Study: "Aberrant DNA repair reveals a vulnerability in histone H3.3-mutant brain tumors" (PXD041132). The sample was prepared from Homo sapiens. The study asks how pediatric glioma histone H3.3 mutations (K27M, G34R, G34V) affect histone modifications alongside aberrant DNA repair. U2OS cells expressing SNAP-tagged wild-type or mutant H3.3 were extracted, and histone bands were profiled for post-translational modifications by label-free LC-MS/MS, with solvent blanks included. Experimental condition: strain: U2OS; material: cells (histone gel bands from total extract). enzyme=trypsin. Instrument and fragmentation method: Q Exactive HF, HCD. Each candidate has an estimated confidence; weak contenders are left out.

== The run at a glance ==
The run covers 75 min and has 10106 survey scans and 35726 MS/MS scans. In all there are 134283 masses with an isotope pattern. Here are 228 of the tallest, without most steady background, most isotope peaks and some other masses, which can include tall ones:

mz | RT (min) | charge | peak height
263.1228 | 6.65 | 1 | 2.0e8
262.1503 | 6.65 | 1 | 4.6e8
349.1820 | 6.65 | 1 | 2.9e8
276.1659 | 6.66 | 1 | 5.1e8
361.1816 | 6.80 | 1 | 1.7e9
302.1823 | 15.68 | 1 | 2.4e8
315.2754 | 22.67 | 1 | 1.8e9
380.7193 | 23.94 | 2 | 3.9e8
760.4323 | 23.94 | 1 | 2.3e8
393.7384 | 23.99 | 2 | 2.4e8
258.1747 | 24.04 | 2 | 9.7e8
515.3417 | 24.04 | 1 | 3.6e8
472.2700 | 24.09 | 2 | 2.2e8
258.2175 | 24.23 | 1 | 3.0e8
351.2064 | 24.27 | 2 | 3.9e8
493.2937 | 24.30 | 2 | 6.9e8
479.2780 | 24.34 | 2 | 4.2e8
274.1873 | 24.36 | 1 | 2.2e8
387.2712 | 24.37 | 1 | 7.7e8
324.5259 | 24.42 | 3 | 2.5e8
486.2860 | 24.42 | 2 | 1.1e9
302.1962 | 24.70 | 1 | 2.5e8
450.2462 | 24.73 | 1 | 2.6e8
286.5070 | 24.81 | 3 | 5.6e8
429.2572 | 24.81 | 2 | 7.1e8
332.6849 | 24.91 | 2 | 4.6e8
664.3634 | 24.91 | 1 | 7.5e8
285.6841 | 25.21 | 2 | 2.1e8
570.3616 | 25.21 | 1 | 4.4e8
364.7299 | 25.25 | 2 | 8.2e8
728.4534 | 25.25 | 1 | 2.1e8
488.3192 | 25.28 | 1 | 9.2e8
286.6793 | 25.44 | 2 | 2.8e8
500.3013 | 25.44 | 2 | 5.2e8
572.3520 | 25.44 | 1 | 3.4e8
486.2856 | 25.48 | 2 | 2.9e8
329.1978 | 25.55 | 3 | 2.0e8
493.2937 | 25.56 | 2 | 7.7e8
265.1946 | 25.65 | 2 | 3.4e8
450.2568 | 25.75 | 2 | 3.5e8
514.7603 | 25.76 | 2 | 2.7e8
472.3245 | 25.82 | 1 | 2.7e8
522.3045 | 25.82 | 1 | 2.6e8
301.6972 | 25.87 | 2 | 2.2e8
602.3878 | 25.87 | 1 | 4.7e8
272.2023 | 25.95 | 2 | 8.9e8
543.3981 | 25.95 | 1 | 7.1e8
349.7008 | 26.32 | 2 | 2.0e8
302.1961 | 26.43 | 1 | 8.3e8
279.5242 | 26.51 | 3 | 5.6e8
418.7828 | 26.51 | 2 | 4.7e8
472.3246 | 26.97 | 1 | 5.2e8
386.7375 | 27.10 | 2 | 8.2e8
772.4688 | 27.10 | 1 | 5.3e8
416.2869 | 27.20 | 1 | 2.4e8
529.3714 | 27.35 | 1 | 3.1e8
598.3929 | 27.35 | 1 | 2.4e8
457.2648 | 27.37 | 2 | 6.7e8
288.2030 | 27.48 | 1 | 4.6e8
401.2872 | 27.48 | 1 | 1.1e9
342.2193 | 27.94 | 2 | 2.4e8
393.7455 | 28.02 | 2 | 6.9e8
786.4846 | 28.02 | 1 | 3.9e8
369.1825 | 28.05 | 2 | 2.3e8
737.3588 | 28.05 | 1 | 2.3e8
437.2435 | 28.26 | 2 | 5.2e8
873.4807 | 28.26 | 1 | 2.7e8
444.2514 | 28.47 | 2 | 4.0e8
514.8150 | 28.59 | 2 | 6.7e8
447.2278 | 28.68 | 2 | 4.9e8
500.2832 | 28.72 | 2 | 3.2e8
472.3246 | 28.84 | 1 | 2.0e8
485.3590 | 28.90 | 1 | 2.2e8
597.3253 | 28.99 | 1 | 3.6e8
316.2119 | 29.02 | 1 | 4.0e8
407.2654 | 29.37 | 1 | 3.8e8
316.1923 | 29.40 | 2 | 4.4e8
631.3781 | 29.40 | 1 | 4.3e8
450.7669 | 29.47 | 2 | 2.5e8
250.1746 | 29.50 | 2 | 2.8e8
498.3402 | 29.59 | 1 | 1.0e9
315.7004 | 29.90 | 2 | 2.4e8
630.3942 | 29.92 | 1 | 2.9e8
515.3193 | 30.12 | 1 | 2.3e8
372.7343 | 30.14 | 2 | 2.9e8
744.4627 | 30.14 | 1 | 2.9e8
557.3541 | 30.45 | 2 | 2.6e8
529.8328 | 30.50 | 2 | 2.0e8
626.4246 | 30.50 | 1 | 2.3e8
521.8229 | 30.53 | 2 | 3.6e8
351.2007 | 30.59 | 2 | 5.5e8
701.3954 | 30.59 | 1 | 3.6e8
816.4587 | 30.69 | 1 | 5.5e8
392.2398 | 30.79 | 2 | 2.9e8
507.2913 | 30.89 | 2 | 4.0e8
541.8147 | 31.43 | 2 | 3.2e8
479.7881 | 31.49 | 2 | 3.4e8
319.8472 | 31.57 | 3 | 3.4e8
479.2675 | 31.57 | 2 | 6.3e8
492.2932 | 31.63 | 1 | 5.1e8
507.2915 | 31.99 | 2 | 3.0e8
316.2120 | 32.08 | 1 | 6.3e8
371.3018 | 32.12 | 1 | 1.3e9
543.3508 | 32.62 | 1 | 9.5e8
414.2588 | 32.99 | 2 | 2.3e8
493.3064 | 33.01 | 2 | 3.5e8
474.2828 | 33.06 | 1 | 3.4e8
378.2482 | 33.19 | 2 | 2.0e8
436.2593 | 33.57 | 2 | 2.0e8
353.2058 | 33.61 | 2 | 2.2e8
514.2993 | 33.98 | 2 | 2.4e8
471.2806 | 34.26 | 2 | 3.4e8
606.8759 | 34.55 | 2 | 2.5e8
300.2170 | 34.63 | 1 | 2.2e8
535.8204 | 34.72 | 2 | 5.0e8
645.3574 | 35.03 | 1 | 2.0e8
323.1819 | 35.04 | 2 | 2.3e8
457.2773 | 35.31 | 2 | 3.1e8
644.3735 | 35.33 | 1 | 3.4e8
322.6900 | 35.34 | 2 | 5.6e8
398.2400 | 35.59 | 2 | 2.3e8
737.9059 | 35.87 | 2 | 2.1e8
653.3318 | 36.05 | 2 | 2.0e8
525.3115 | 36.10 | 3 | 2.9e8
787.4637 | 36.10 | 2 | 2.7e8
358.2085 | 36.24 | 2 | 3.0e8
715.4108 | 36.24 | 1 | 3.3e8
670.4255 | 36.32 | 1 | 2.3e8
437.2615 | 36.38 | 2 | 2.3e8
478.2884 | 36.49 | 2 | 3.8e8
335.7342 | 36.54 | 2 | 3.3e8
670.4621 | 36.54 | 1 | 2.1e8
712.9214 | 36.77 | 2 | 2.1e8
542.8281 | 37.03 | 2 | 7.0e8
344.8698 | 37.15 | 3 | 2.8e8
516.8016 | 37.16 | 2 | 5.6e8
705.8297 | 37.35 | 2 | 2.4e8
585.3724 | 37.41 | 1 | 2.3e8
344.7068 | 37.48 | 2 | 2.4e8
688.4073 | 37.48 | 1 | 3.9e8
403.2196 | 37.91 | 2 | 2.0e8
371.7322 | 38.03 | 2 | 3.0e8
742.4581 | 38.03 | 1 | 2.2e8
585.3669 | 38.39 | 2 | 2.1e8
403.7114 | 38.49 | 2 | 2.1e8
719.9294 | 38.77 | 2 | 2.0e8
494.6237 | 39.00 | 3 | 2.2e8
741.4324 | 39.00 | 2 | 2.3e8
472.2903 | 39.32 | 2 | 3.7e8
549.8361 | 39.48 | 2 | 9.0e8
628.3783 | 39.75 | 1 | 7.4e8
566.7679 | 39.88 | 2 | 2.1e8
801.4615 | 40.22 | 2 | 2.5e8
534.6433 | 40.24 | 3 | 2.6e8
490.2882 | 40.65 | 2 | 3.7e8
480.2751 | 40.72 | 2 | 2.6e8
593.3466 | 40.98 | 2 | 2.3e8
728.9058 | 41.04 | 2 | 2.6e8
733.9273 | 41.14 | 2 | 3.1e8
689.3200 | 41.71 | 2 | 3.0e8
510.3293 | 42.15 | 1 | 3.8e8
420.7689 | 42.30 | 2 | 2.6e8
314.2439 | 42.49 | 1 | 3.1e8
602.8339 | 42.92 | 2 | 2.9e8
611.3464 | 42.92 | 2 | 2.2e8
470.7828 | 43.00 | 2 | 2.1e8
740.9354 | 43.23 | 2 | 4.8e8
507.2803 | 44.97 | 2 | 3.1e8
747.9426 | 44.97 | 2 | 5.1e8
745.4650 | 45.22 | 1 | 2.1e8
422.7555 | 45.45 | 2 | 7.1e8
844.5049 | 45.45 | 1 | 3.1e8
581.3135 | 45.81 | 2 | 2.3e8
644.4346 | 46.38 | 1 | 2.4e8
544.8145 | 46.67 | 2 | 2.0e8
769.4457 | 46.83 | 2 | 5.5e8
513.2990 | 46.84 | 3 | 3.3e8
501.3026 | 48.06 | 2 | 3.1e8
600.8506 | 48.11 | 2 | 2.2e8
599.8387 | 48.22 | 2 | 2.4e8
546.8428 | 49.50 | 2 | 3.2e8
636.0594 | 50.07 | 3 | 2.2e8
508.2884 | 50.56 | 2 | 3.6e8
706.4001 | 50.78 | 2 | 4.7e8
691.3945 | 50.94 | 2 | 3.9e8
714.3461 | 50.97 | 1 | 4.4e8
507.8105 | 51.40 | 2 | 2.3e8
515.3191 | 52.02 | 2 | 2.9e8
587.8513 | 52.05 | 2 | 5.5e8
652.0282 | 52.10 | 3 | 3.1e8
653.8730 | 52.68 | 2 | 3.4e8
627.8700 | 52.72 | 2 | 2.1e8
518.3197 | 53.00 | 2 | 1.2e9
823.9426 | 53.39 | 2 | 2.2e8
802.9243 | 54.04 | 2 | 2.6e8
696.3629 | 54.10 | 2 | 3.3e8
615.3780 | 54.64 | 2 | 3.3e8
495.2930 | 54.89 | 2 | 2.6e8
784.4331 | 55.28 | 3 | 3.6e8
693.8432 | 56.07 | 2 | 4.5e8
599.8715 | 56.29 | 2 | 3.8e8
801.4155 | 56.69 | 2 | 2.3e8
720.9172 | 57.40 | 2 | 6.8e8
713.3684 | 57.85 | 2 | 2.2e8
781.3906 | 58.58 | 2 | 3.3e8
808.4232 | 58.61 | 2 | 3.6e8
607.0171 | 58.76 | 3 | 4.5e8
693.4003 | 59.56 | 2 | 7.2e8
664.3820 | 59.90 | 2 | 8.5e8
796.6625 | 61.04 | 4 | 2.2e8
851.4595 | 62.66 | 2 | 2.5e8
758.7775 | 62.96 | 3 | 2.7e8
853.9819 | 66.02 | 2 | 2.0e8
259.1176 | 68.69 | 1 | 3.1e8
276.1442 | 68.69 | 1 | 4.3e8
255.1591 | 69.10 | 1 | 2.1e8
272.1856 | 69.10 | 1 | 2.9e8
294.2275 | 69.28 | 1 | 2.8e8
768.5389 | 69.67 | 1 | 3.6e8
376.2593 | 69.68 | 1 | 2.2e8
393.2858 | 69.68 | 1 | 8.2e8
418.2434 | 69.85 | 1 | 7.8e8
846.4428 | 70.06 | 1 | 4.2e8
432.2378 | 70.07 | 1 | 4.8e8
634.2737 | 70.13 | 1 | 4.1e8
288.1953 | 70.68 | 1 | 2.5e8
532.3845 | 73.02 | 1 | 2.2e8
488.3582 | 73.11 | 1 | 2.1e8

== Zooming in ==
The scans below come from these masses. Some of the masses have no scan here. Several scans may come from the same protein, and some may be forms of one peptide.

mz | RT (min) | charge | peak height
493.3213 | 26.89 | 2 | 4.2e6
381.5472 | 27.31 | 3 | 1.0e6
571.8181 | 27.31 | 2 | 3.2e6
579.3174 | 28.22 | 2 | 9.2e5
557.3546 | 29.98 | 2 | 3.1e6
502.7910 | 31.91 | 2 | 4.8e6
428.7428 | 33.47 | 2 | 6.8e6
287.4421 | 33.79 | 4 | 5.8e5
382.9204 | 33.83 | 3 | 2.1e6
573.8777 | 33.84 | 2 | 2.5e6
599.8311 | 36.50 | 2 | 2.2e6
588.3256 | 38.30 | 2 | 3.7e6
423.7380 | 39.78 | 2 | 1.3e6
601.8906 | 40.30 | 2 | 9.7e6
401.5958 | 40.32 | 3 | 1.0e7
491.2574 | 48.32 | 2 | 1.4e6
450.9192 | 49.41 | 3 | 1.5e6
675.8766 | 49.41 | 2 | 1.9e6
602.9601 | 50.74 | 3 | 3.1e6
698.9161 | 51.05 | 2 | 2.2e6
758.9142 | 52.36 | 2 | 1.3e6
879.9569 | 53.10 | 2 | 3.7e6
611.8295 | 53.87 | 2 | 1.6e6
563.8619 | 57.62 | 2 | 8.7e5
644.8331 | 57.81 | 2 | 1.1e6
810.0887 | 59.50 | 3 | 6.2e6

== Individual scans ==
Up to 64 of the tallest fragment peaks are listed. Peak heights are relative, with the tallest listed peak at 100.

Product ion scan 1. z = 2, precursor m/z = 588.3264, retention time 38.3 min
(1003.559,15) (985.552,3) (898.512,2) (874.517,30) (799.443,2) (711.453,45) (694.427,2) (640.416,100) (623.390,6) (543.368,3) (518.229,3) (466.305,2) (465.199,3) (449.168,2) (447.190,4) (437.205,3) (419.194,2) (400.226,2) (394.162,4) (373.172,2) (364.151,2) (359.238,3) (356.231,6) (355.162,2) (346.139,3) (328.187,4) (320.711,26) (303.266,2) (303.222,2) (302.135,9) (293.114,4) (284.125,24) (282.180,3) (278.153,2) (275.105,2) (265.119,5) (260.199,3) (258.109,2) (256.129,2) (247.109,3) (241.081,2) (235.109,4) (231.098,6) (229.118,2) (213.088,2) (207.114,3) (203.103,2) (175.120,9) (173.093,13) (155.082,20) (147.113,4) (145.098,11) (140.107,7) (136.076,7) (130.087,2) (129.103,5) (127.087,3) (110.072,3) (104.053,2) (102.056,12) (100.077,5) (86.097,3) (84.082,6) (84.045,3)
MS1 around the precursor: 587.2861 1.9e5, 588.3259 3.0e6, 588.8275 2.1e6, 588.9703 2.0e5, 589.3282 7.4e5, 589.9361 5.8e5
Assignment: ATEYAPK[+56.0262]K[+56.0262]R, fairly high
Peak labels: [(175.120, "y1"), (359.238, "y2"), (543.368, "y3"), (640.416, "y4"), (320.711, "y4(2+)"), (711.453, "y5"), (356.231, "y5(2+)"), (874.517, "y6"), (1003.559, "y7"), (173.093, "b2"), (302.135, "b3"), (465.199, "b4"), (623.390, "y4-NH3"), (694.427, "y5-NH3"), (985.552, "y7-H2O"), (155.082, "b2-H2O"), (284.125, "b3-H2O"), (447.190, "b4-H2O"), (518.229, "b5-H2O"), (145.098, "a2"), (437.205, "a4"), (203.103, "int(TE-CO)"), (207.114, "int(YA-CO)"), (213.088, "int(TE-H2O)"), (231.098, "int(TE)"), (235.109, "int(YA)"), (265.119, "int(EY-CO)"), (275.105, "int(EY-H2O)"), (282.180, "int(PK[+56.0262])"), (293.114, "int(EY)"), (346.139, "int(EYA-H2O)"), (364.151, "int(EYA)"), (394.162, "int(TEY)"), (466.305, "int(PK[+56.0262]K[+56.0262])"), (84.045, "imm. E-H2O"), (102.056, "imm. E"), (136.076, "imm. Y")]

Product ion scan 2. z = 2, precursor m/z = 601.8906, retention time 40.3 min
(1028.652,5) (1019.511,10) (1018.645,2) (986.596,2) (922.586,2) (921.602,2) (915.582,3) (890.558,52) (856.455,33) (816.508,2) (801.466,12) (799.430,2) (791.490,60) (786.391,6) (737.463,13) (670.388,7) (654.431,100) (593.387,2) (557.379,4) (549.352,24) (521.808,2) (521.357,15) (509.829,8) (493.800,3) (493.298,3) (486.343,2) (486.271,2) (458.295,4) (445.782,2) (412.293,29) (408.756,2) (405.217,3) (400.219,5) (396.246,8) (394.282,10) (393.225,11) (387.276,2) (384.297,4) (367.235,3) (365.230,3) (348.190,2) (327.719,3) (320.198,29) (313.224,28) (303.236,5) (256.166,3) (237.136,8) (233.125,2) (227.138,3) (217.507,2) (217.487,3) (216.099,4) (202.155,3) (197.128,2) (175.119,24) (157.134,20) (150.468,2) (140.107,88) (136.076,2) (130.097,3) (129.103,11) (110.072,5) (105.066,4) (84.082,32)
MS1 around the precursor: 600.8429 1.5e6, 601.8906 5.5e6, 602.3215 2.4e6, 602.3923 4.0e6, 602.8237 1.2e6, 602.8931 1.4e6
Assignment: K[+56.0262]KVHPAVVIR, fairly high
Peak labels: [(175.119, "y1"), (387.276, "y3"), (486.343, "y4"), (557.379, "y5"), (654.431, "y6"), (327.719, "y6(2+)"), (791.490, "y7"), (396.246, "y7(2+)"), (890.558, "y8"), (445.782, "y8(2+)"), (1018.645, "y9"), (509.829, "y9(2+)"), (313.224, "b2"), (412.293, "b3"), (549.352, "b4"), (816.508, "b7"), (408.756, "b7(2+)"), (915.582, "b8"), (458.295, "b8(2+)"), (1028.652, "b9"), (394.282, "b3-H2O"), (157.134, "a1"), (384.297, "a3"), (521.357, "a4"), (593.387, "precursor-NH3(2+)"), (237.136, "int(VH)"), (365.230, "int(KVH)"), (367.235, "int(PAVV)"), (84.082, "imm. K-NH3"), (110.072, "imm. H")]

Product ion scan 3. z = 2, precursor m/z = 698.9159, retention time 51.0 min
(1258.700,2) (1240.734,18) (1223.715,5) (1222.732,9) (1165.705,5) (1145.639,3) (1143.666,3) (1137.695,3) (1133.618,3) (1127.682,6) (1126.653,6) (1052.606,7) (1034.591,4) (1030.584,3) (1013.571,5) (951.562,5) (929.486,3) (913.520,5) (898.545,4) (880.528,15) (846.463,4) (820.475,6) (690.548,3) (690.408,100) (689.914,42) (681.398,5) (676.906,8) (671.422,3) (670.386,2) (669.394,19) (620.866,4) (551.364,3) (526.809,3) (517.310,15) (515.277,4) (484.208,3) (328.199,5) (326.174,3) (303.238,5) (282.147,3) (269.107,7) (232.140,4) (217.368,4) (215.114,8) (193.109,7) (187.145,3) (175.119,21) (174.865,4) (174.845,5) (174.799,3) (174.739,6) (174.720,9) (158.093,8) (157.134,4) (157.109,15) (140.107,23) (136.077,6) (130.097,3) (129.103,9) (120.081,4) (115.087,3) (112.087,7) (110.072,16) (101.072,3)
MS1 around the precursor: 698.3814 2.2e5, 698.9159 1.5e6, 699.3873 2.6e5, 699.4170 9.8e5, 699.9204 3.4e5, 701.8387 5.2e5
Assignment: RPLK[+56.0262]SLEATLGR, fairly high
Peak labels: [(175.119, "y1"), (232.140, "y2"), (517.310, "y5"), (846.463, "y8"), (1030.584, "y9"), (1143.666, "y10"), (1240.734, "y11"), (620.866, "y11(2+)"), (551.364, "b4"), (880.528, "b7"), (951.562, "b8"), (1052.606, "b9"), (526.809, "b9(2+)"), (1165.705, "b10"), (1222.732, "b11"), (157.109, "y1-H2O"), (158.093, "y1-NH3"), (215.114, "y2-NH3"), (328.199, "y3-NH3"), (1013.571, "y9-NH3"), (1126.653, "y10-NH3"), (1223.715, "y11-NH3"), (1034.591, "b9-H2O"), (1137.695, "a10"), (689.914, "precursor-H2O(2+)"), (690.408, "precursor-NH3(2+)"), (112.087, "imm. R-NH3")]

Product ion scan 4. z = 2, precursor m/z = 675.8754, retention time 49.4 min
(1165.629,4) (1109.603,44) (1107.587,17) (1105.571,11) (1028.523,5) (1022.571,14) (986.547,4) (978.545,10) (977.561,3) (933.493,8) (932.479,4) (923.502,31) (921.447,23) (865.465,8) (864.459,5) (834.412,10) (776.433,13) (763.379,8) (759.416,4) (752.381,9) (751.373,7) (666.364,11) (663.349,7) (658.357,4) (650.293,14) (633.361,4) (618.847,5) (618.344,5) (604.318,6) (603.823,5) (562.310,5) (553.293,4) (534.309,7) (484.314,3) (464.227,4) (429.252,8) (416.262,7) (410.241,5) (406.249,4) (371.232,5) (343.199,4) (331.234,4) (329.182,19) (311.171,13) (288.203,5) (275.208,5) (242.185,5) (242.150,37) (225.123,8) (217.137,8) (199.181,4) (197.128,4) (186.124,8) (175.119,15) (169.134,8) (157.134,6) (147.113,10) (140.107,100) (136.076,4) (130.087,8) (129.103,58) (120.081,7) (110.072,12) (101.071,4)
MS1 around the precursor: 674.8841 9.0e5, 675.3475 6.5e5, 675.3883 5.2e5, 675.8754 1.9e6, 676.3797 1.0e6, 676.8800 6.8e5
Assignment: GK[+56.0262]SVFLEQMKK, fairly high
Peak labels: [(147.113, "y1"), (275.208, "y2"), (406.249, "y3"), (534.309, "y4"), (663.349, "y5"), (776.433, "y6"), (923.502, "y7"), (1022.571, "y8"), (1109.603, "y9"), (242.150, "b2"), (329.182, "b3"), (129.103, "y1-H2O"), (130.087, "y1-NH3"), (225.123, "b2-NH3"), (311.171, "b3-H2O"), (410.241, "b4-H2O"), (371.232, "int(K[+56.0262]SV)"), (101.071, "imm. Q"), (120.081, "imm. F")]

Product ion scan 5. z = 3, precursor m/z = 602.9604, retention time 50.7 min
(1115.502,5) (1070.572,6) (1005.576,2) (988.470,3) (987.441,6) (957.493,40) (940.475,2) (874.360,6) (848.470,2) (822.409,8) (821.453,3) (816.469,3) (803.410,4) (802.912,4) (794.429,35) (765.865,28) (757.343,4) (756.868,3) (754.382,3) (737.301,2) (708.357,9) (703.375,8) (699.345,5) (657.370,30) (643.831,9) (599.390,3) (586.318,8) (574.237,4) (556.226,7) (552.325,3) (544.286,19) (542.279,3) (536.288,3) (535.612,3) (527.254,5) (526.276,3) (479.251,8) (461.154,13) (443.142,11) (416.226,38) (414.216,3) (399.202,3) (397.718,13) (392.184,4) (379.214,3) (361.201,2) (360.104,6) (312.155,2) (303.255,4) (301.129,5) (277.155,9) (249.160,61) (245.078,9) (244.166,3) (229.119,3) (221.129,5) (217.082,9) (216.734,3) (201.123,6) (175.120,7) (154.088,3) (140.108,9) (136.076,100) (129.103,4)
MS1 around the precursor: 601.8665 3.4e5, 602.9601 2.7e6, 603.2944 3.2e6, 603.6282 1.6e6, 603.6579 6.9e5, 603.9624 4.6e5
Assignment: YLDEDTIYHLQPSGR, high
Peak labels: [(175.120, "y1"), (416.226, "y4"), (544.286, "y5"), (657.370, "y6"), (794.429, "y7"), (397.718, "y7(2+)"), (957.493, "y8"), (479.251, "y8(2+)"), (1070.572, "y9"), (586.318, "y10(2+)"), (643.831, "y11(2+)"), (708.357, "y12(2+)"), (765.865, "y13(2+)"), (822.409, "y14(2+)"), (277.155, "b2"), (392.184, "b3"), (737.301, "b6"), (399.202, "y4-NH3"), (526.276, "y5-H2O"), (527.254, "y5-NH3"), (940.475, "y8-NH3"), (699.345, "y12-H2O(2+)"), (249.160, "a2"), (201.123, "int(LD-CO)"), (217.082, "int(DT)"), (229.119, "int(LD)"), (245.078, "int(DE)"), (301.129, "int(YH)"), (360.104, "int(DED)"), (414.216, "int(IYH)"), (461.154, "int(DEDT)"), (136.076, "imm. Y")]

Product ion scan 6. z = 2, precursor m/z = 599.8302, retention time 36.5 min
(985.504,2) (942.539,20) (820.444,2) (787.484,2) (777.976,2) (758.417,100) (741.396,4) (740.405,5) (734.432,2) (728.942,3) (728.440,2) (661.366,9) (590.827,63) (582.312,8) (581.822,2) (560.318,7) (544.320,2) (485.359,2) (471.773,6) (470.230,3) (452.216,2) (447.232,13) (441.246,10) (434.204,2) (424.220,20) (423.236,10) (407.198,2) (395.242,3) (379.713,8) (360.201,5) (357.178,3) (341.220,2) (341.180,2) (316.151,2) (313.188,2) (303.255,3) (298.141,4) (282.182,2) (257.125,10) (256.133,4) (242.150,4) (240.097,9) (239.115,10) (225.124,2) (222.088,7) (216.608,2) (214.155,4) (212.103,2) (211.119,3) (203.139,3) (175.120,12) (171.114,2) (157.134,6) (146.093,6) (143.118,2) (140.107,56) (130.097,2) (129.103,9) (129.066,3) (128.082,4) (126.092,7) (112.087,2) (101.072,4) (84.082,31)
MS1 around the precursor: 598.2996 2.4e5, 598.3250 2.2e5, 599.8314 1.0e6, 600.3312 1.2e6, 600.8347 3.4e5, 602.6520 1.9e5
Assignment: QQK[+56.0262]PTLSGQR, fairly high
Peak labels: [(175.120, "y1"), (360.201, "y3"), (447.232, "y4"), (560.318, "y5"), (661.366, "y6"), (758.417, "y7"), (379.713, "y7(2+)"), (942.539, "y8"), (471.773, "y8(2+)"), (257.125, "b2"), (441.246, "b3"), (740.405, "y7-H2O"), (741.396, "y7-NH3"), (239.115, "b2-H2O"), (240.097, "b2-NH3"), (423.236, "b3-H2O"), (424.220, "b3-NH3"), (101.072, "a1"), (590.827, "precursor-H2O(2+)"), (282.182, "int(K[+56.0262]P)"), (313.188, "int(QK[+56.0262])"), (112.087, "imm. R-NH3")]

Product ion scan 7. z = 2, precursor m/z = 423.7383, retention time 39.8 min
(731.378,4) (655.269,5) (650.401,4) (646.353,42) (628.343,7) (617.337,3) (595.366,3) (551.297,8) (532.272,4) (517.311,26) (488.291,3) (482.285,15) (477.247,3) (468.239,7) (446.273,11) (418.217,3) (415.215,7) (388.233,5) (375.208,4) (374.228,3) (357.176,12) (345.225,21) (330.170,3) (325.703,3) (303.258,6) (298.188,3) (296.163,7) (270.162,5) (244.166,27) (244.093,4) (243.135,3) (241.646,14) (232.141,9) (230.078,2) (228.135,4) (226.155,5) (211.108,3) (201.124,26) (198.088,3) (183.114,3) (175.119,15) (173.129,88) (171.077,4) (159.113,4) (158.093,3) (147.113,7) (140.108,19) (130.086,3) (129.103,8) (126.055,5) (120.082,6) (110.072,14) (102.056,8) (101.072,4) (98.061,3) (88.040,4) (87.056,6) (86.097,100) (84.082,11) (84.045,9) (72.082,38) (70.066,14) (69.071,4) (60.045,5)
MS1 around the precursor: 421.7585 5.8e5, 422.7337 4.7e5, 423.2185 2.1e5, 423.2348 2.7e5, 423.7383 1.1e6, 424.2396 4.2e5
Compared with scan 3, this peptide measures about 550.36 Da lighter. Shared peaks include that scan's y1, y2 and y5. Shifted by that mass: that scan's b7 to 330.170 (b3 here).
Assignment: SLEATLGR, high
Peak labels: [(175.119, "y1"), (232.141, "y2"), (345.225, "y3"), (446.273, "y4"), (517.311, "y5"), (646.353, "y6"), (201.124, "b2"), (330.170, "b3"), (158.093, "y1-NH3"), (628.343, "y6-H2O"), (183.114, "b2-H2O"), (60.045, "a1"), (173.129, "a2"), (243.135, "int(LE)"), (84.045, "imm. E-H2O"), (86.097, "imm. L/I"), (102.056, "imm. E")]

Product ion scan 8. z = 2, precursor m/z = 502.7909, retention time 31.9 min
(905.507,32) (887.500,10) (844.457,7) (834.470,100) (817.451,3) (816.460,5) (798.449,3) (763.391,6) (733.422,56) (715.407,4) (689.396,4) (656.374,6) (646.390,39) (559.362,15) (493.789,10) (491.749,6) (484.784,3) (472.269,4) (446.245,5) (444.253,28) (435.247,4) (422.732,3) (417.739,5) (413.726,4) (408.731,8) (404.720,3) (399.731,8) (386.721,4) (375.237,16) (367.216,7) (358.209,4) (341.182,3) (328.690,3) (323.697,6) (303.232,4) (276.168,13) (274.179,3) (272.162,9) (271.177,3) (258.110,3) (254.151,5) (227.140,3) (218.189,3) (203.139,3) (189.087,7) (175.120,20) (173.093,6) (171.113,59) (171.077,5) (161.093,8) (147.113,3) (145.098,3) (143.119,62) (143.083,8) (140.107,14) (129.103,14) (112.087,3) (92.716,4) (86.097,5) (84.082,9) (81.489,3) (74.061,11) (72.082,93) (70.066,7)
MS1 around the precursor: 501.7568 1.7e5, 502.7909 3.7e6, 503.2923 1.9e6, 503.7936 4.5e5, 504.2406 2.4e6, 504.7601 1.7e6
Assignment: VATSSK[+56.0262]VTR, fairly high
Peak labels: [(175.120, "y1"), (276.168, "y2"), (375.237, "y3"), (559.362, "y4"), (646.390, "y5"), (323.697, "y5(2+)"), (733.422, "y6"), (367.216, "y6(2+)"), (834.470, "y7"), (417.739, "y7(2+)"), (905.507, "y8"), (171.113, "b2"), (272.162, "b3"), (358.209, "y3-NH3"), (271.177, "y4-H2O(2+)"), (715.407, "y6-H2O"), (816.460, "y7-H2O"), (817.451, "y7-NH3"), (408.731, "y7-H2O(2+)"), (887.500, "y8-H2O"), (444.253, "y8-H2O(2+)"), (254.151, "b3-H2O"), (341.182, "b4-H2O"), (143.119, "a2"), (493.789, "precursor-H2O(2+)"), (145.098, "int(AT-CO)"), (161.093, "int(TS-CO)"), (171.077, "int(TS-H2O)"), (173.093, "int(AT)"), (189.087, "int(TS)"), (72.082, "imm. V"), (74.061, "imm. T"), (112.087, "imm. R-NH3")]

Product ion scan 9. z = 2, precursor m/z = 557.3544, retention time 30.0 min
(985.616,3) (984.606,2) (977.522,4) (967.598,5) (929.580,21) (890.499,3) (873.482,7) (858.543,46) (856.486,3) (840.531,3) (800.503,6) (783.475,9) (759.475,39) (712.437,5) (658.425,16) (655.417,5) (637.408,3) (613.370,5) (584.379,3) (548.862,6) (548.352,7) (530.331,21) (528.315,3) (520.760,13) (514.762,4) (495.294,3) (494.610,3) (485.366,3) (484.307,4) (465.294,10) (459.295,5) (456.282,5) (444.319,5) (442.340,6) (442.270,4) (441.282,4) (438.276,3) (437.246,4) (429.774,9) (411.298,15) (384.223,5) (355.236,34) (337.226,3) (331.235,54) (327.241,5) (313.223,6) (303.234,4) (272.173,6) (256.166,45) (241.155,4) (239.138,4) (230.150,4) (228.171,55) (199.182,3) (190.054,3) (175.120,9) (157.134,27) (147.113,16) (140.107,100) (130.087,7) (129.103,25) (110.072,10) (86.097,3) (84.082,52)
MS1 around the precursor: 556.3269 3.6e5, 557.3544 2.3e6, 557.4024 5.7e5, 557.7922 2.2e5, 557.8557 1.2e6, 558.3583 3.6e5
Assignment: KVVSGIASKPK, fairly high
Peak labels: [(147.113, "y1"), (459.295, "y4"), (530.331, "y5"), (985.616, "y10"), (228.171, "b2"), (327.241, "b3"), (584.379, "b6"), (655.417, "b7"), (967.598, "b10"), (484.307, "b10(2+)"), (129.103, "y1-H2O"), (130.087, "y1-NH3"), (355.236, "y3-NH3"), (441.282, "y4-H2O"), (442.270, "y4-NH3"), (637.408, "b7-H2O"), (548.352, "precursor-H2O(2+)"), (384.223, "int(ASKP)"), (84.082, "imm. K-NH3"), (86.097, "imm. L/I")]

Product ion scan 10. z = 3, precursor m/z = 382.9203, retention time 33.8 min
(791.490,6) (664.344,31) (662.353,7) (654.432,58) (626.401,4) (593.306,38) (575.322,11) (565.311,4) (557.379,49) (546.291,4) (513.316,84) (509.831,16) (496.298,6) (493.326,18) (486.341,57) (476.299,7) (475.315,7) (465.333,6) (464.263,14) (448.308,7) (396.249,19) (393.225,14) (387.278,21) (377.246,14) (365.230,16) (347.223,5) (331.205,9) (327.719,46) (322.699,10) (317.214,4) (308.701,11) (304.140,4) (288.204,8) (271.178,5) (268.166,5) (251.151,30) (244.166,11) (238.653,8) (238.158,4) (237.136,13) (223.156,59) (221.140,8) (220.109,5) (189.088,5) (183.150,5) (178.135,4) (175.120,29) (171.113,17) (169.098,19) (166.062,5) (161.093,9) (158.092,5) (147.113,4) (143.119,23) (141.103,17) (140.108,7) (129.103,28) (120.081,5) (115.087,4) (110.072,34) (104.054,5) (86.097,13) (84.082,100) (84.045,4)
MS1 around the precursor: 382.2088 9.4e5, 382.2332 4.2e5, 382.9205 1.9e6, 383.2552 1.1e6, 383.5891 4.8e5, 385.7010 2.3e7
Compared with scan 2, the neutral mass is about 56.03 Da lighter. The peaks in common include that scan's y1, y4, y5, y6, y6(2+), y7, y7(2+) and y9(2+). Shifted by that mass: that scan's b4 to 493.326.
Assignment: KKVHPAVVIR, high
Peak labels: [(175.120, "y1"), (288.204, "y2"), (486.341, "y4"), (557.379, "y5"), (654.432, "y6"), (327.719, "y6(2+)"), (791.490, "y7"), (396.249, "y7(2+)"), (509.831, "y9(2+)"), (129.103, "b2(2+)"), (493.326, "b4"), (158.092, "y1-NH3"), (271.178, "y2-NH3"), (475.315, "b4-H2O"), (476.299, "b4-NH3"), (238.653, "b4-NH3(2+)"), (322.699, "b6-NH3(2+)"), (465.333, "a4"), (377.246, "precursor-NH3(3+)"), (141.103, "int(PA-CO)"), (143.119, "int(AV-CO)"), (169.098, "int(PA)"), (171.113, "int(AV)"), (237.136, "int(VH)"), (268.166, "int(PAV)"), (365.230, "int(KVH)"), (84.082, "imm. K-NH3"), (86.097, "imm. L/I"), (110.072, "imm. H")]

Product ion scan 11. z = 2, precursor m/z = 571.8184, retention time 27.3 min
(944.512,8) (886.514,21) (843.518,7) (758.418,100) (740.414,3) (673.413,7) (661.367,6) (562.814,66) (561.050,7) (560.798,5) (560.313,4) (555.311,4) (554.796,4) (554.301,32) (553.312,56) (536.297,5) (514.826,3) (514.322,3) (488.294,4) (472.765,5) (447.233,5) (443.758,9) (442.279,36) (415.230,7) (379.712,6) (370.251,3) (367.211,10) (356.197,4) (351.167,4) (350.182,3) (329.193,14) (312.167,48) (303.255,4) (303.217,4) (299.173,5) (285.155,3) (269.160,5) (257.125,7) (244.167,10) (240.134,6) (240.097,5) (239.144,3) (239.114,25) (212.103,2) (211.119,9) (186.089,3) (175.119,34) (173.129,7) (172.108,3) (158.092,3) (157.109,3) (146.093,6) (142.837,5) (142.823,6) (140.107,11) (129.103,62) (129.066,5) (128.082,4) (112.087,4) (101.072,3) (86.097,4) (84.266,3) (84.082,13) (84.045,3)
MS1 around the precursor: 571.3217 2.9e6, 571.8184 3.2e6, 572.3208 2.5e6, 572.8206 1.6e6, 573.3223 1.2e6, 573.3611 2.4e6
Compared with scan 6, the neutral mass is about 56.02 Da lighter. Recurring here: that scan's b2, y1, y4, y5, y6, y7 and y7(2+). Shifted by that mass, divided by the ion's charge: that scan's y8 to 886.514, y8(2+) to 443.758.
Assignment: QQKPTLSGQR, high
Peak labels: [(175.119, "y1"), (447.233, "y4"), (560.313, "y5"), (661.367, "y6"), (758.418, "y7"), (379.712, "y7(2+)"), (886.514, "y8"), (443.758, "y8(2+)"), (257.125, "b2"), (157.109, "y1-H2O"), (158.092, "y1-NH3"), (239.114, "b2-H2O"), (240.097, "b2-NH3"), (367.211, "b3-H2O"), (101.072, "a1"), (562.814, "precursor-H2O(2+)"), (186.089, "int(GQ)"), (84.045, "imm. Q-NH3"), (84.082, "imm. K-NH3"), (86.097, "imm. L/I"), (112.087, "imm. R-NH3")]

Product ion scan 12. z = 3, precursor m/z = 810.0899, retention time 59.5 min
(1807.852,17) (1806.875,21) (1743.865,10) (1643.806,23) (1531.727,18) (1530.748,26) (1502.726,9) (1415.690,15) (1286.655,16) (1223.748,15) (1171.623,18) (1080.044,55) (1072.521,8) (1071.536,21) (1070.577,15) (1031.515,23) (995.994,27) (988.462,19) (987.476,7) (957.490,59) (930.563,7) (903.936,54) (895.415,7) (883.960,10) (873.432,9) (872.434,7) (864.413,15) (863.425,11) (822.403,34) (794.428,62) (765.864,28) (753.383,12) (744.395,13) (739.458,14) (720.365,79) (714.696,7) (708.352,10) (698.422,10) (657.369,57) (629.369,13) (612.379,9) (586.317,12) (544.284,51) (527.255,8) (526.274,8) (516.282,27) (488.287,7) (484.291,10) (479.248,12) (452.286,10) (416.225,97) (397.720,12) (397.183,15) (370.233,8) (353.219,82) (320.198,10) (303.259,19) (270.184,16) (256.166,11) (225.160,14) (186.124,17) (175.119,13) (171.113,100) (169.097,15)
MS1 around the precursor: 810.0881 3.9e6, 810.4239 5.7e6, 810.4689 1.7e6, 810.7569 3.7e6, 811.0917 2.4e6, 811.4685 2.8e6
Compared with scan 5, this peptide measures about 621.39 Da heavier. Recurring here: scan 5's y7(2+), y8, y8(2+), y9, y10(2+), y12(2+), y13(2+) and y14(2+).
Assignment: AVVPAK[+56.0262]YLDEDTIYHLQPSGR, fairly high
Peak labels: [(175.119, "y1"), (416.225, "y4"), (544.284, "y5"), (657.369, "y6"), (794.428, "y7"), (397.720, "y7(2+)"), (957.490, "y8"), (479.248, "y8(2+)"), (1070.577, "y9"), (1171.623, "y10"), (586.317, "y10(2+)"), (1286.655, "y11"), (1415.690, "y12"), (708.352, "y12(2+)"), (765.864, "y13(2+)"), (1643.806, "y14"), (822.403, "y14(2+)"), (1806.875, "y15"), (903.936, "y15(2+)"), (995.994, "y16(2+)"), (1031.515, "y17(2+)"), (1080.044, "y18(2+)"), (720.365, "y18(3+)"), (753.383, "y19(3+)"), (171.113, "b2"), (270.184, "b3"), (526.274, "y5-H2O"), (527.255, "y5-NH3"), (895.415, "y15-NH3(2+)"), (987.476, "y16-NH3(2+)"), (1071.536, "y18-NH3(2+)"), (169.097, "int(PA)"), (256.166, "int(AK[+56.0262])"), (353.219, "int(PAK[+56.0262])"), (452.286, "int(VPAK[+56.0262])"), (516.282, "int(PAK[+56.0262]Y)"), (629.369, "int(PAK[+56.0262]YL)"), (744.395, "int(PAK[+56.0262]YLD)")]

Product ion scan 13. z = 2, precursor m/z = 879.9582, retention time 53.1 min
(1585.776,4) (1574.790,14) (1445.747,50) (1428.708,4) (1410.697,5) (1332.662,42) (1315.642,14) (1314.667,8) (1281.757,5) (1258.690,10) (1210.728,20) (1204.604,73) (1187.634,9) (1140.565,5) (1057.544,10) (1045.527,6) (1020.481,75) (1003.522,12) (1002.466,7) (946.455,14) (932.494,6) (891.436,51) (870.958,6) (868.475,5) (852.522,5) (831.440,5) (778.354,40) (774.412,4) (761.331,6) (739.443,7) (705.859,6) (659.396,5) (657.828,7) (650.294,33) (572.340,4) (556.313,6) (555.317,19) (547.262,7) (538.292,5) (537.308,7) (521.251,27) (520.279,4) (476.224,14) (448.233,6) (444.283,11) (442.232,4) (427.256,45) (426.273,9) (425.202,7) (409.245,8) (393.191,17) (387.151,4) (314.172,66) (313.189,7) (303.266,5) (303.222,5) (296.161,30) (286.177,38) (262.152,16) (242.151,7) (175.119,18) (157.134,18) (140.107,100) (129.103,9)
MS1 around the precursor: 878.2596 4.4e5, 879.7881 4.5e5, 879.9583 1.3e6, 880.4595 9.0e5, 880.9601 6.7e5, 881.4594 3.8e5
Assignment: K[+56.0262]ELQK[+56.0262]ELQEQMSR, low; or [+56.0262]-KELQK[+56.0262]ELQEQMSR, very low
Peak labels (best match): [(175.119, "y1"), (262.152, "y2"), (393.191, "y3"), (521.251, "y4"), (650.294, "y5"), (778.354, "y6"), (891.436, "y7"), (1020.481, "y8"), (1204.604, "y9"), (1332.662, "y10"), (1445.747, "y11"), (1574.790, "y12"), (314.172, "b2"), (427.256, "b3"), (555.317, "b4"), (739.443, "b5"), (868.475, "b6"), (761.331, "y6-NH3"), (1002.466, "y8-H2O"), (1315.642, "y10-NH3"), (657.828, "y10-H2O(2+)"), (1428.708, "y11-NH3"), (296.161, "b2-H2O"), (409.245, "b3-H2O"), (537.308, "b4-H2O"), (538.292, "b4-NH3"), (157.134, "a1"), (286.177, "a2"), (870.958, "precursor-H2O(2+)"), (242.151, "int(LQ)"), (313.189, "int(QK[+56.0262])"), (426.273, "int(LQK[+56.0262])"), (442.232, "int(QK[+56.0262]E)")]

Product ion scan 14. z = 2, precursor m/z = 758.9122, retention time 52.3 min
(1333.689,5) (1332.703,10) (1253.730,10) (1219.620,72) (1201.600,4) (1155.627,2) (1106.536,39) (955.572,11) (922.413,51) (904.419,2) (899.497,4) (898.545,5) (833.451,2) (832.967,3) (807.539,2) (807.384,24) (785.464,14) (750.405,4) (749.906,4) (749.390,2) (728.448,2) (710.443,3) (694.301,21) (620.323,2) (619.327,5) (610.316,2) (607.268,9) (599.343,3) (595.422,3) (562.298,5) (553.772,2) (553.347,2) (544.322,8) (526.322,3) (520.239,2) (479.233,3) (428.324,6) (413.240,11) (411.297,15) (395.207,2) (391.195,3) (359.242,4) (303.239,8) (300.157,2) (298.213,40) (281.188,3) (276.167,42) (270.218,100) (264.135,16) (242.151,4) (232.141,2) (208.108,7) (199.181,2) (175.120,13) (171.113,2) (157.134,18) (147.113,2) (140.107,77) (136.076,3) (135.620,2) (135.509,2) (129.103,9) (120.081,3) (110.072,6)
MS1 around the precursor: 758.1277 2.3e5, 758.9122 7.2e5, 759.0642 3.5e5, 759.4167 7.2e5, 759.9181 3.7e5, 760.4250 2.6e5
Assignment: K[+56.0262]ILK[+56.0262]DLSSEDTR, fairly high
Peak labels: [(175.120, "y1"), (276.167, "y2"), (391.195, "y3"), (520.239, "y4"), (607.268, "y5"), (694.301, "y6"), (807.384, "y7"), (922.413, "y8"), (1106.536, "y9"), (553.772, "y9(2+)"), (1219.620, "y10"), (610.316, "y10(2+)"), (1332.703, "y11"), (298.213, "b2"), (411.297, "b3"), (595.422, "b4"), (710.443, "b5"), (1201.600, "y10-H2O"), (281.188, "b2-NH3"), (157.134, "a1"), (270.218, "a2"), (749.906, "precursor-H2O(2+)"), (750.405, "precursor-NH3(2+)"), (300.157, "int(K[+56.0262]D)"), (413.240, "int(LK[+56.0262]D)"), (526.322, "int(ILK[+56.0262]D)")]

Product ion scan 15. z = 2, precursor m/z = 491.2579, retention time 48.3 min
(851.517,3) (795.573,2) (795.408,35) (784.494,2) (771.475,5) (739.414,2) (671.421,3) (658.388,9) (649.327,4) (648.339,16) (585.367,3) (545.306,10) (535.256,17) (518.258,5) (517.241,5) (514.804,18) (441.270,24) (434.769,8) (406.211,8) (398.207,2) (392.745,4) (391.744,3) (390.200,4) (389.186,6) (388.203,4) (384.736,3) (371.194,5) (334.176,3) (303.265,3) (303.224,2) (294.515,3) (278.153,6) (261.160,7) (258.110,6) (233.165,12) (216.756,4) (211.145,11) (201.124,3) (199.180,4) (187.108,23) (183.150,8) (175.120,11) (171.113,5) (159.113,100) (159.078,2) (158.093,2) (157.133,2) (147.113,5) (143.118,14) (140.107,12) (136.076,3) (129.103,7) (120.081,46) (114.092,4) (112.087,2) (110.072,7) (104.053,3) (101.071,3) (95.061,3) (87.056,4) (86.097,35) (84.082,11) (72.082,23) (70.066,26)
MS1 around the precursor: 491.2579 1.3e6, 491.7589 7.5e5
Assignment: SVFLEQMK, high
Peak labels: [(147.113, "y1"), (278.153, "y2"), (406.211, "y3"), (535.256, "y4"), (648.339, "y5"), (795.408, "y6"), (398.207, "y6(2+)"), (187.108, "b2"), (334.176, "b3"), (129.103, "y1-H2O"), (388.203, "y3-H2O"), (389.186, "y3-NH3"), (517.241, "y4-H2O"), (159.113, "a2"), (233.165, "int(FL-CO)"), (258.110, "int(EQ)"), (261.160, "int(FL)"), (371.194, "int(LEQ)"), (390.200, "int(FLE)"), (518.258, "int(FLEQ)"), (72.082, "imm. V"), (84.082, "imm. K-NH3"), (86.097, "imm. L/I"), (101.071, "imm. Q"), (104.053, "imm. M"), (120.081, "imm. F")]

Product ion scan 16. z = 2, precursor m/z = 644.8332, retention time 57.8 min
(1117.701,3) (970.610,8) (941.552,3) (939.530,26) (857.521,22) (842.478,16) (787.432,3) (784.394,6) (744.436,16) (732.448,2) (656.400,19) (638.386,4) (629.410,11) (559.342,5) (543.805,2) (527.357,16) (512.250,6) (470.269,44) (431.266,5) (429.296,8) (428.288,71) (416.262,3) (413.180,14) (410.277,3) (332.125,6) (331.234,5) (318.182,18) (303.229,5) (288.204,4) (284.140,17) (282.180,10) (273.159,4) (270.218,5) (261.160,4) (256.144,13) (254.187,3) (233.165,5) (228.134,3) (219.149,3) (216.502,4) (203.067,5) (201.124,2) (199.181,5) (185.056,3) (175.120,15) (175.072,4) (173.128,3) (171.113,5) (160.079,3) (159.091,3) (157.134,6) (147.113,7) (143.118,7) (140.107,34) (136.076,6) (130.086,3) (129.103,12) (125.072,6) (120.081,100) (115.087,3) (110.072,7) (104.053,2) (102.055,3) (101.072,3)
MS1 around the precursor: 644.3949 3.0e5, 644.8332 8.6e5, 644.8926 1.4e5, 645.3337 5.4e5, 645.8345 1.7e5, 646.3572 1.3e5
Assignment: DSFPWEVPK[+56.0262]K, fairly high
Peak labels: [(147.113, "y1"), (331.234, "y2"), (428.288, "y3"), (527.357, "y4"), (656.400, "y5"), (842.478, "y6"), (939.530, "y7"), (470.269, "y7(2+)"), (543.805, "y8(2+)"), (203.067, "b2"), (129.103, "y1-H2O"), (130.086, "y1-NH3"), (410.277, "y3-H2O"), (638.386, "y5-H2O"), (185.056, "b2-H2O"), (332.125, "b3-H2O"), (175.072, "a2"), (254.187, "int(PK[+56.0262]-CO)"), (256.144, "int(PW-CO)"), (282.180, "int(PK[+56.0262])"), (284.140, "int(PW)"), (413.180, "int(PWE)"), (512.250, "int(PWEV)"), (102.055, "imm. E"), (120.081, "imm. F"), (159.091, "imm. W")]

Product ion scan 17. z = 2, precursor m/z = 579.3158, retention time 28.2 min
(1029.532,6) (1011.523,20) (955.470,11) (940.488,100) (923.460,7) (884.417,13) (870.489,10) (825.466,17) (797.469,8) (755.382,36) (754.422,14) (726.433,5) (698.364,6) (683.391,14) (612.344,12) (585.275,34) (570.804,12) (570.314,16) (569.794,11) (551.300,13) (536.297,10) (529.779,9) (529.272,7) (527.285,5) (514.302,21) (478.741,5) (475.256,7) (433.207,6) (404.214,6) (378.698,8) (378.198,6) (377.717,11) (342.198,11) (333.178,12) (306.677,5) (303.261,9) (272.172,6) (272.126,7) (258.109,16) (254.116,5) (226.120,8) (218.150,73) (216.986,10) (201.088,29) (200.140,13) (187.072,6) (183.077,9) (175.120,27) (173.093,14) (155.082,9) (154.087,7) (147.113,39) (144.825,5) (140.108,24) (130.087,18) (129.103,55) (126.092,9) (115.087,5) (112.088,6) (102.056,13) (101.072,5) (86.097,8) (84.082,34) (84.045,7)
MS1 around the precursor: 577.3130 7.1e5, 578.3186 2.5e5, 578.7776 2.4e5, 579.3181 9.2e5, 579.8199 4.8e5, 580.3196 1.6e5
Assignment: RAEAK[+56.0262]AAADAK, fairly high
Peak labels: [(147.113, "y1"), (218.150, "y2"), (333.178, "y3"), (404.214, "y4"), (475.256, "y5"), (612.344, "b5"), (306.677, "b5(2+)"), (683.391, "b6"), (342.198, "b6(2+)"), (754.422, "b7"), (377.717, "b7(2+)"), (825.466, "b8"), (940.488, "b9"), (1011.523, "b10"), (129.103, "y1-H2O"), (130.087, "y1-NH3"), (200.140, "y2-H2O"), (529.272, "y6-NH3"), (923.460, "b9-NH3"), (726.433, "a7"), (797.469, "a8"), (570.314, "precursor-H2O(2+)"), (570.804, "precursor-NH3(2+)"), (173.093, "int(AE-CO)"), (183.077, "int(AE-H2O)"), (187.072, "int(AD)"), (201.088, "int(AE)"), (254.116, "int(AEA-H2O)"), (258.109, "int(AAD)"), (272.126, "int(AEA)"), (84.045, "imm. E-H2O"), (84.082, "imm. K-NH3"), (102.056, "imm. E"), (112.088, "imm. R-NH3")]

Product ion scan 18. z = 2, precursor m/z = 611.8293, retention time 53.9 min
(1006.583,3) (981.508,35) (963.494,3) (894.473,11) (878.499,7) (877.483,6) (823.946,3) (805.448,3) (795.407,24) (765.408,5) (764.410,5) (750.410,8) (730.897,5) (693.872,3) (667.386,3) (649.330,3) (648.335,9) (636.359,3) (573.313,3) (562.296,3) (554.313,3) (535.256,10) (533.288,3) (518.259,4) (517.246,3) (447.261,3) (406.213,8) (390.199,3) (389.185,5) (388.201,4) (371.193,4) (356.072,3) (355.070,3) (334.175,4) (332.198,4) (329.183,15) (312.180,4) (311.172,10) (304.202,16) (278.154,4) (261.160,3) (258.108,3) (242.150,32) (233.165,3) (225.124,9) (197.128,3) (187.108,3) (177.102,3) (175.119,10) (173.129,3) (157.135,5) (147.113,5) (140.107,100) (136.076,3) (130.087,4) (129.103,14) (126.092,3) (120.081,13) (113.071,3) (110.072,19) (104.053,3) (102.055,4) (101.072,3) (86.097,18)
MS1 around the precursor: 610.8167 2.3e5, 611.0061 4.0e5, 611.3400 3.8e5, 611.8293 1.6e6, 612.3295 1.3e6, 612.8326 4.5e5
Against scan 4, the neutral mass is about 128.09 Da lighter. The peaks in common include that scan's b2, b3 and y1. Moved by the same mass: that scan's y3 to 278.154 (y2 here), y4 to 406.213 (y3 here), y5 to 535.256 (y4 here), y6 to 648.335 (y5 here), y7 to 795.407 (y6 here).
Assignment: GK[+56.0262]SVFLEQMK, fairly high
Peak labels: [(147.113, "y1"), (278.154, "y2"), (406.213, "y3"), (535.256, "y4"), (648.335, "y5"), (795.407, "y6"), (894.473, "y7"), (981.508, "y8"), (242.150, "b2"), (329.183, "b3"), (129.103, "y1-H2O"), (130.087, "y1-NH3"), (388.201, "y3-H2O"), (389.185, "y3-NH3"), (517.246, "y4-H2O"), (963.494, "y8-H2O"), (225.124, "b2-NH3"), (311.172, "b3-H2O"), (187.108, "int(SV)"), (233.165, "int(FL-CO)"), (258.108, "int(EQ)"), (261.160, "int(FL)"), (334.175, "int(SVF)"), (371.193, "int(LEQ)"), (447.261, "int(SVFL)"), (518.259, "int(FLEQ)"), (86.097, "imm. L/I"), (101.072, "imm. Q"), (102.055, "imm. E"), (104.053, "imm. M"), (120.081, "imm. F")]

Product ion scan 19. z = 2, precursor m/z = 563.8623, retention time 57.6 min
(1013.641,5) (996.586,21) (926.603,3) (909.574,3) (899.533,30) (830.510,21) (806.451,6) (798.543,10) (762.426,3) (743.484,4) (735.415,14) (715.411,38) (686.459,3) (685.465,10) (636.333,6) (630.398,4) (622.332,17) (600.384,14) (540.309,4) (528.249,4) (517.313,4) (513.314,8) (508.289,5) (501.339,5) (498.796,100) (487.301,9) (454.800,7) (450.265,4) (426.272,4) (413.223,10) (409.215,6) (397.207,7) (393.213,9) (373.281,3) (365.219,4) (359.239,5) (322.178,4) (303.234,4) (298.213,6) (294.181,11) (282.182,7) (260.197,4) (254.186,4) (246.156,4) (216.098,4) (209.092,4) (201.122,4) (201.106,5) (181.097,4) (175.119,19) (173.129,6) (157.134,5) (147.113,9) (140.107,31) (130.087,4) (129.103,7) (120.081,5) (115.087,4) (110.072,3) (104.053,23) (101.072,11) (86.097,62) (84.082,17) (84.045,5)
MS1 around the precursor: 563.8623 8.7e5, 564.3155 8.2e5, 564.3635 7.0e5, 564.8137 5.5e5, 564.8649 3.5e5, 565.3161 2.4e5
Assignment: LSQLK[+56.0262]QLLK, medium
Peak labels: [(147.113, "y1"), (260.197, "y2"), (373.281, "y3"), (501.339, "y4"), (685.465, "y5"), (798.543, "y6"), (926.603, "y7"), (1013.641, "y8"), (201.122, "b2"), (129.103, "y1-H2O"), (130.087, "y1-NH3"), (909.574, "y7-NH3"), (173.129, "a2"), (84.045, "imm. Q-NH3"), (84.082, "imm. K-NH3"), (86.097, "imm. L/I"), (101.072, "imm. Q")]

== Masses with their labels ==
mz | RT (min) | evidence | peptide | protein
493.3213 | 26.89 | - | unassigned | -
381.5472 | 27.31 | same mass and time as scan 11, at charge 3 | QQKPTLSGQR | BZW1
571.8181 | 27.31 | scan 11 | QQKPTLSGQR | BZW1
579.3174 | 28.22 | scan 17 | RAEAK[+56.0262]AAADAK | CCDC124
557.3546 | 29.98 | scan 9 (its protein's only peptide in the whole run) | KVVSGIASKPK | DLGAP5 (rests on one peptide)
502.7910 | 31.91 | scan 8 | VATSSK[+56.0262]VTR | CCDC124
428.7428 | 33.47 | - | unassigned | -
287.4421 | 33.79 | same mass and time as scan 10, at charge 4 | KKVHPAVVIR | RPL23
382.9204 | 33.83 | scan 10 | KKVHPAVVIR | RPL23
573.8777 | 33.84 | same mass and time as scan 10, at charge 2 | KKVHPAVVIR | RPL23
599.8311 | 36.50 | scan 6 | QQK[+56.0262]PTLSGQR | BZW1
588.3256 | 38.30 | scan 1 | ATEYAPK[+56.0262]K[+56.0262]R | MRPS31
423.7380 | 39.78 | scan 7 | SLEATLGR | MRPS31
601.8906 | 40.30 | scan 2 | K[+56.0262]KVHPAVVIR | RPL23
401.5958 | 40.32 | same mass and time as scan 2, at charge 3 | K[+56.0262]KVHPAVVIR | RPL23
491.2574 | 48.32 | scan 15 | SVFLEQMK | BZW1
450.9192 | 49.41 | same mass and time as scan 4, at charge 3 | GK[+56.0262]SVFLEQMKK | BZW1
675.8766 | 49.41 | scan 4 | GK[+56.0262]SVFLEQMKK | BZW1
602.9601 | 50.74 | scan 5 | YLDEDTIYHLQPSGR | MAT2A
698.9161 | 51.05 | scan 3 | RPLK[+56.0262]SLEATLGR | MRPS31
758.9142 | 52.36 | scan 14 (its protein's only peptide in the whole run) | K[+56.0262]ILK[+56.0262]DLSSEDTR | ATF1 (rests on one peptide)
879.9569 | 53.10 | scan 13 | K[+56.0262]ELQK[+56.0262]ELQEQMSR (site uncertain) | BZW1
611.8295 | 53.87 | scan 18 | GK[+56.0262]SVFLEQMK | BZW1
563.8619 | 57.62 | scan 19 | LSQLK[+56.0262]QLLK (uncertain) | CCDC124, if the peptide is right
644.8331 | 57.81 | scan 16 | DSFPWEVPK[+56.0262]K | MAT2A
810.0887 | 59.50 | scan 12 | AVVPAK[+56.0262]YLDEDTIYHLQPSGR | MAT2A

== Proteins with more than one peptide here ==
- Scans 1, 3 and 7: 3 peptides of Small ribosomal subunit protein mS31 (MRPS31, Q92665). These scans cover residues 124-135 and 139-147 of its 395 residues.
- Scans 4, 6, 11, 13, 15 and 18: 5 peptides of eIF5-mimic protein 2 (BZW1, Q7L1Q6). These scans cover residues 6-15, 255-267 and 389-399 of its 419 residues.
- Scans 5, 12 and 16: 3 peptides of S-adenosylmethionine synthase isoform type-2 (MAT2A, P31153). These scans cover residues 229-249 and 383-392 of its 395 residues.
- Scans 8 and 17: 2 peptides of Coiled-coil domain-containing protein 124 (CCDC124, Q96CT7). These scans cover residues 19-29 and 89-97 of its 223 residues. Scan 19 may belong here too.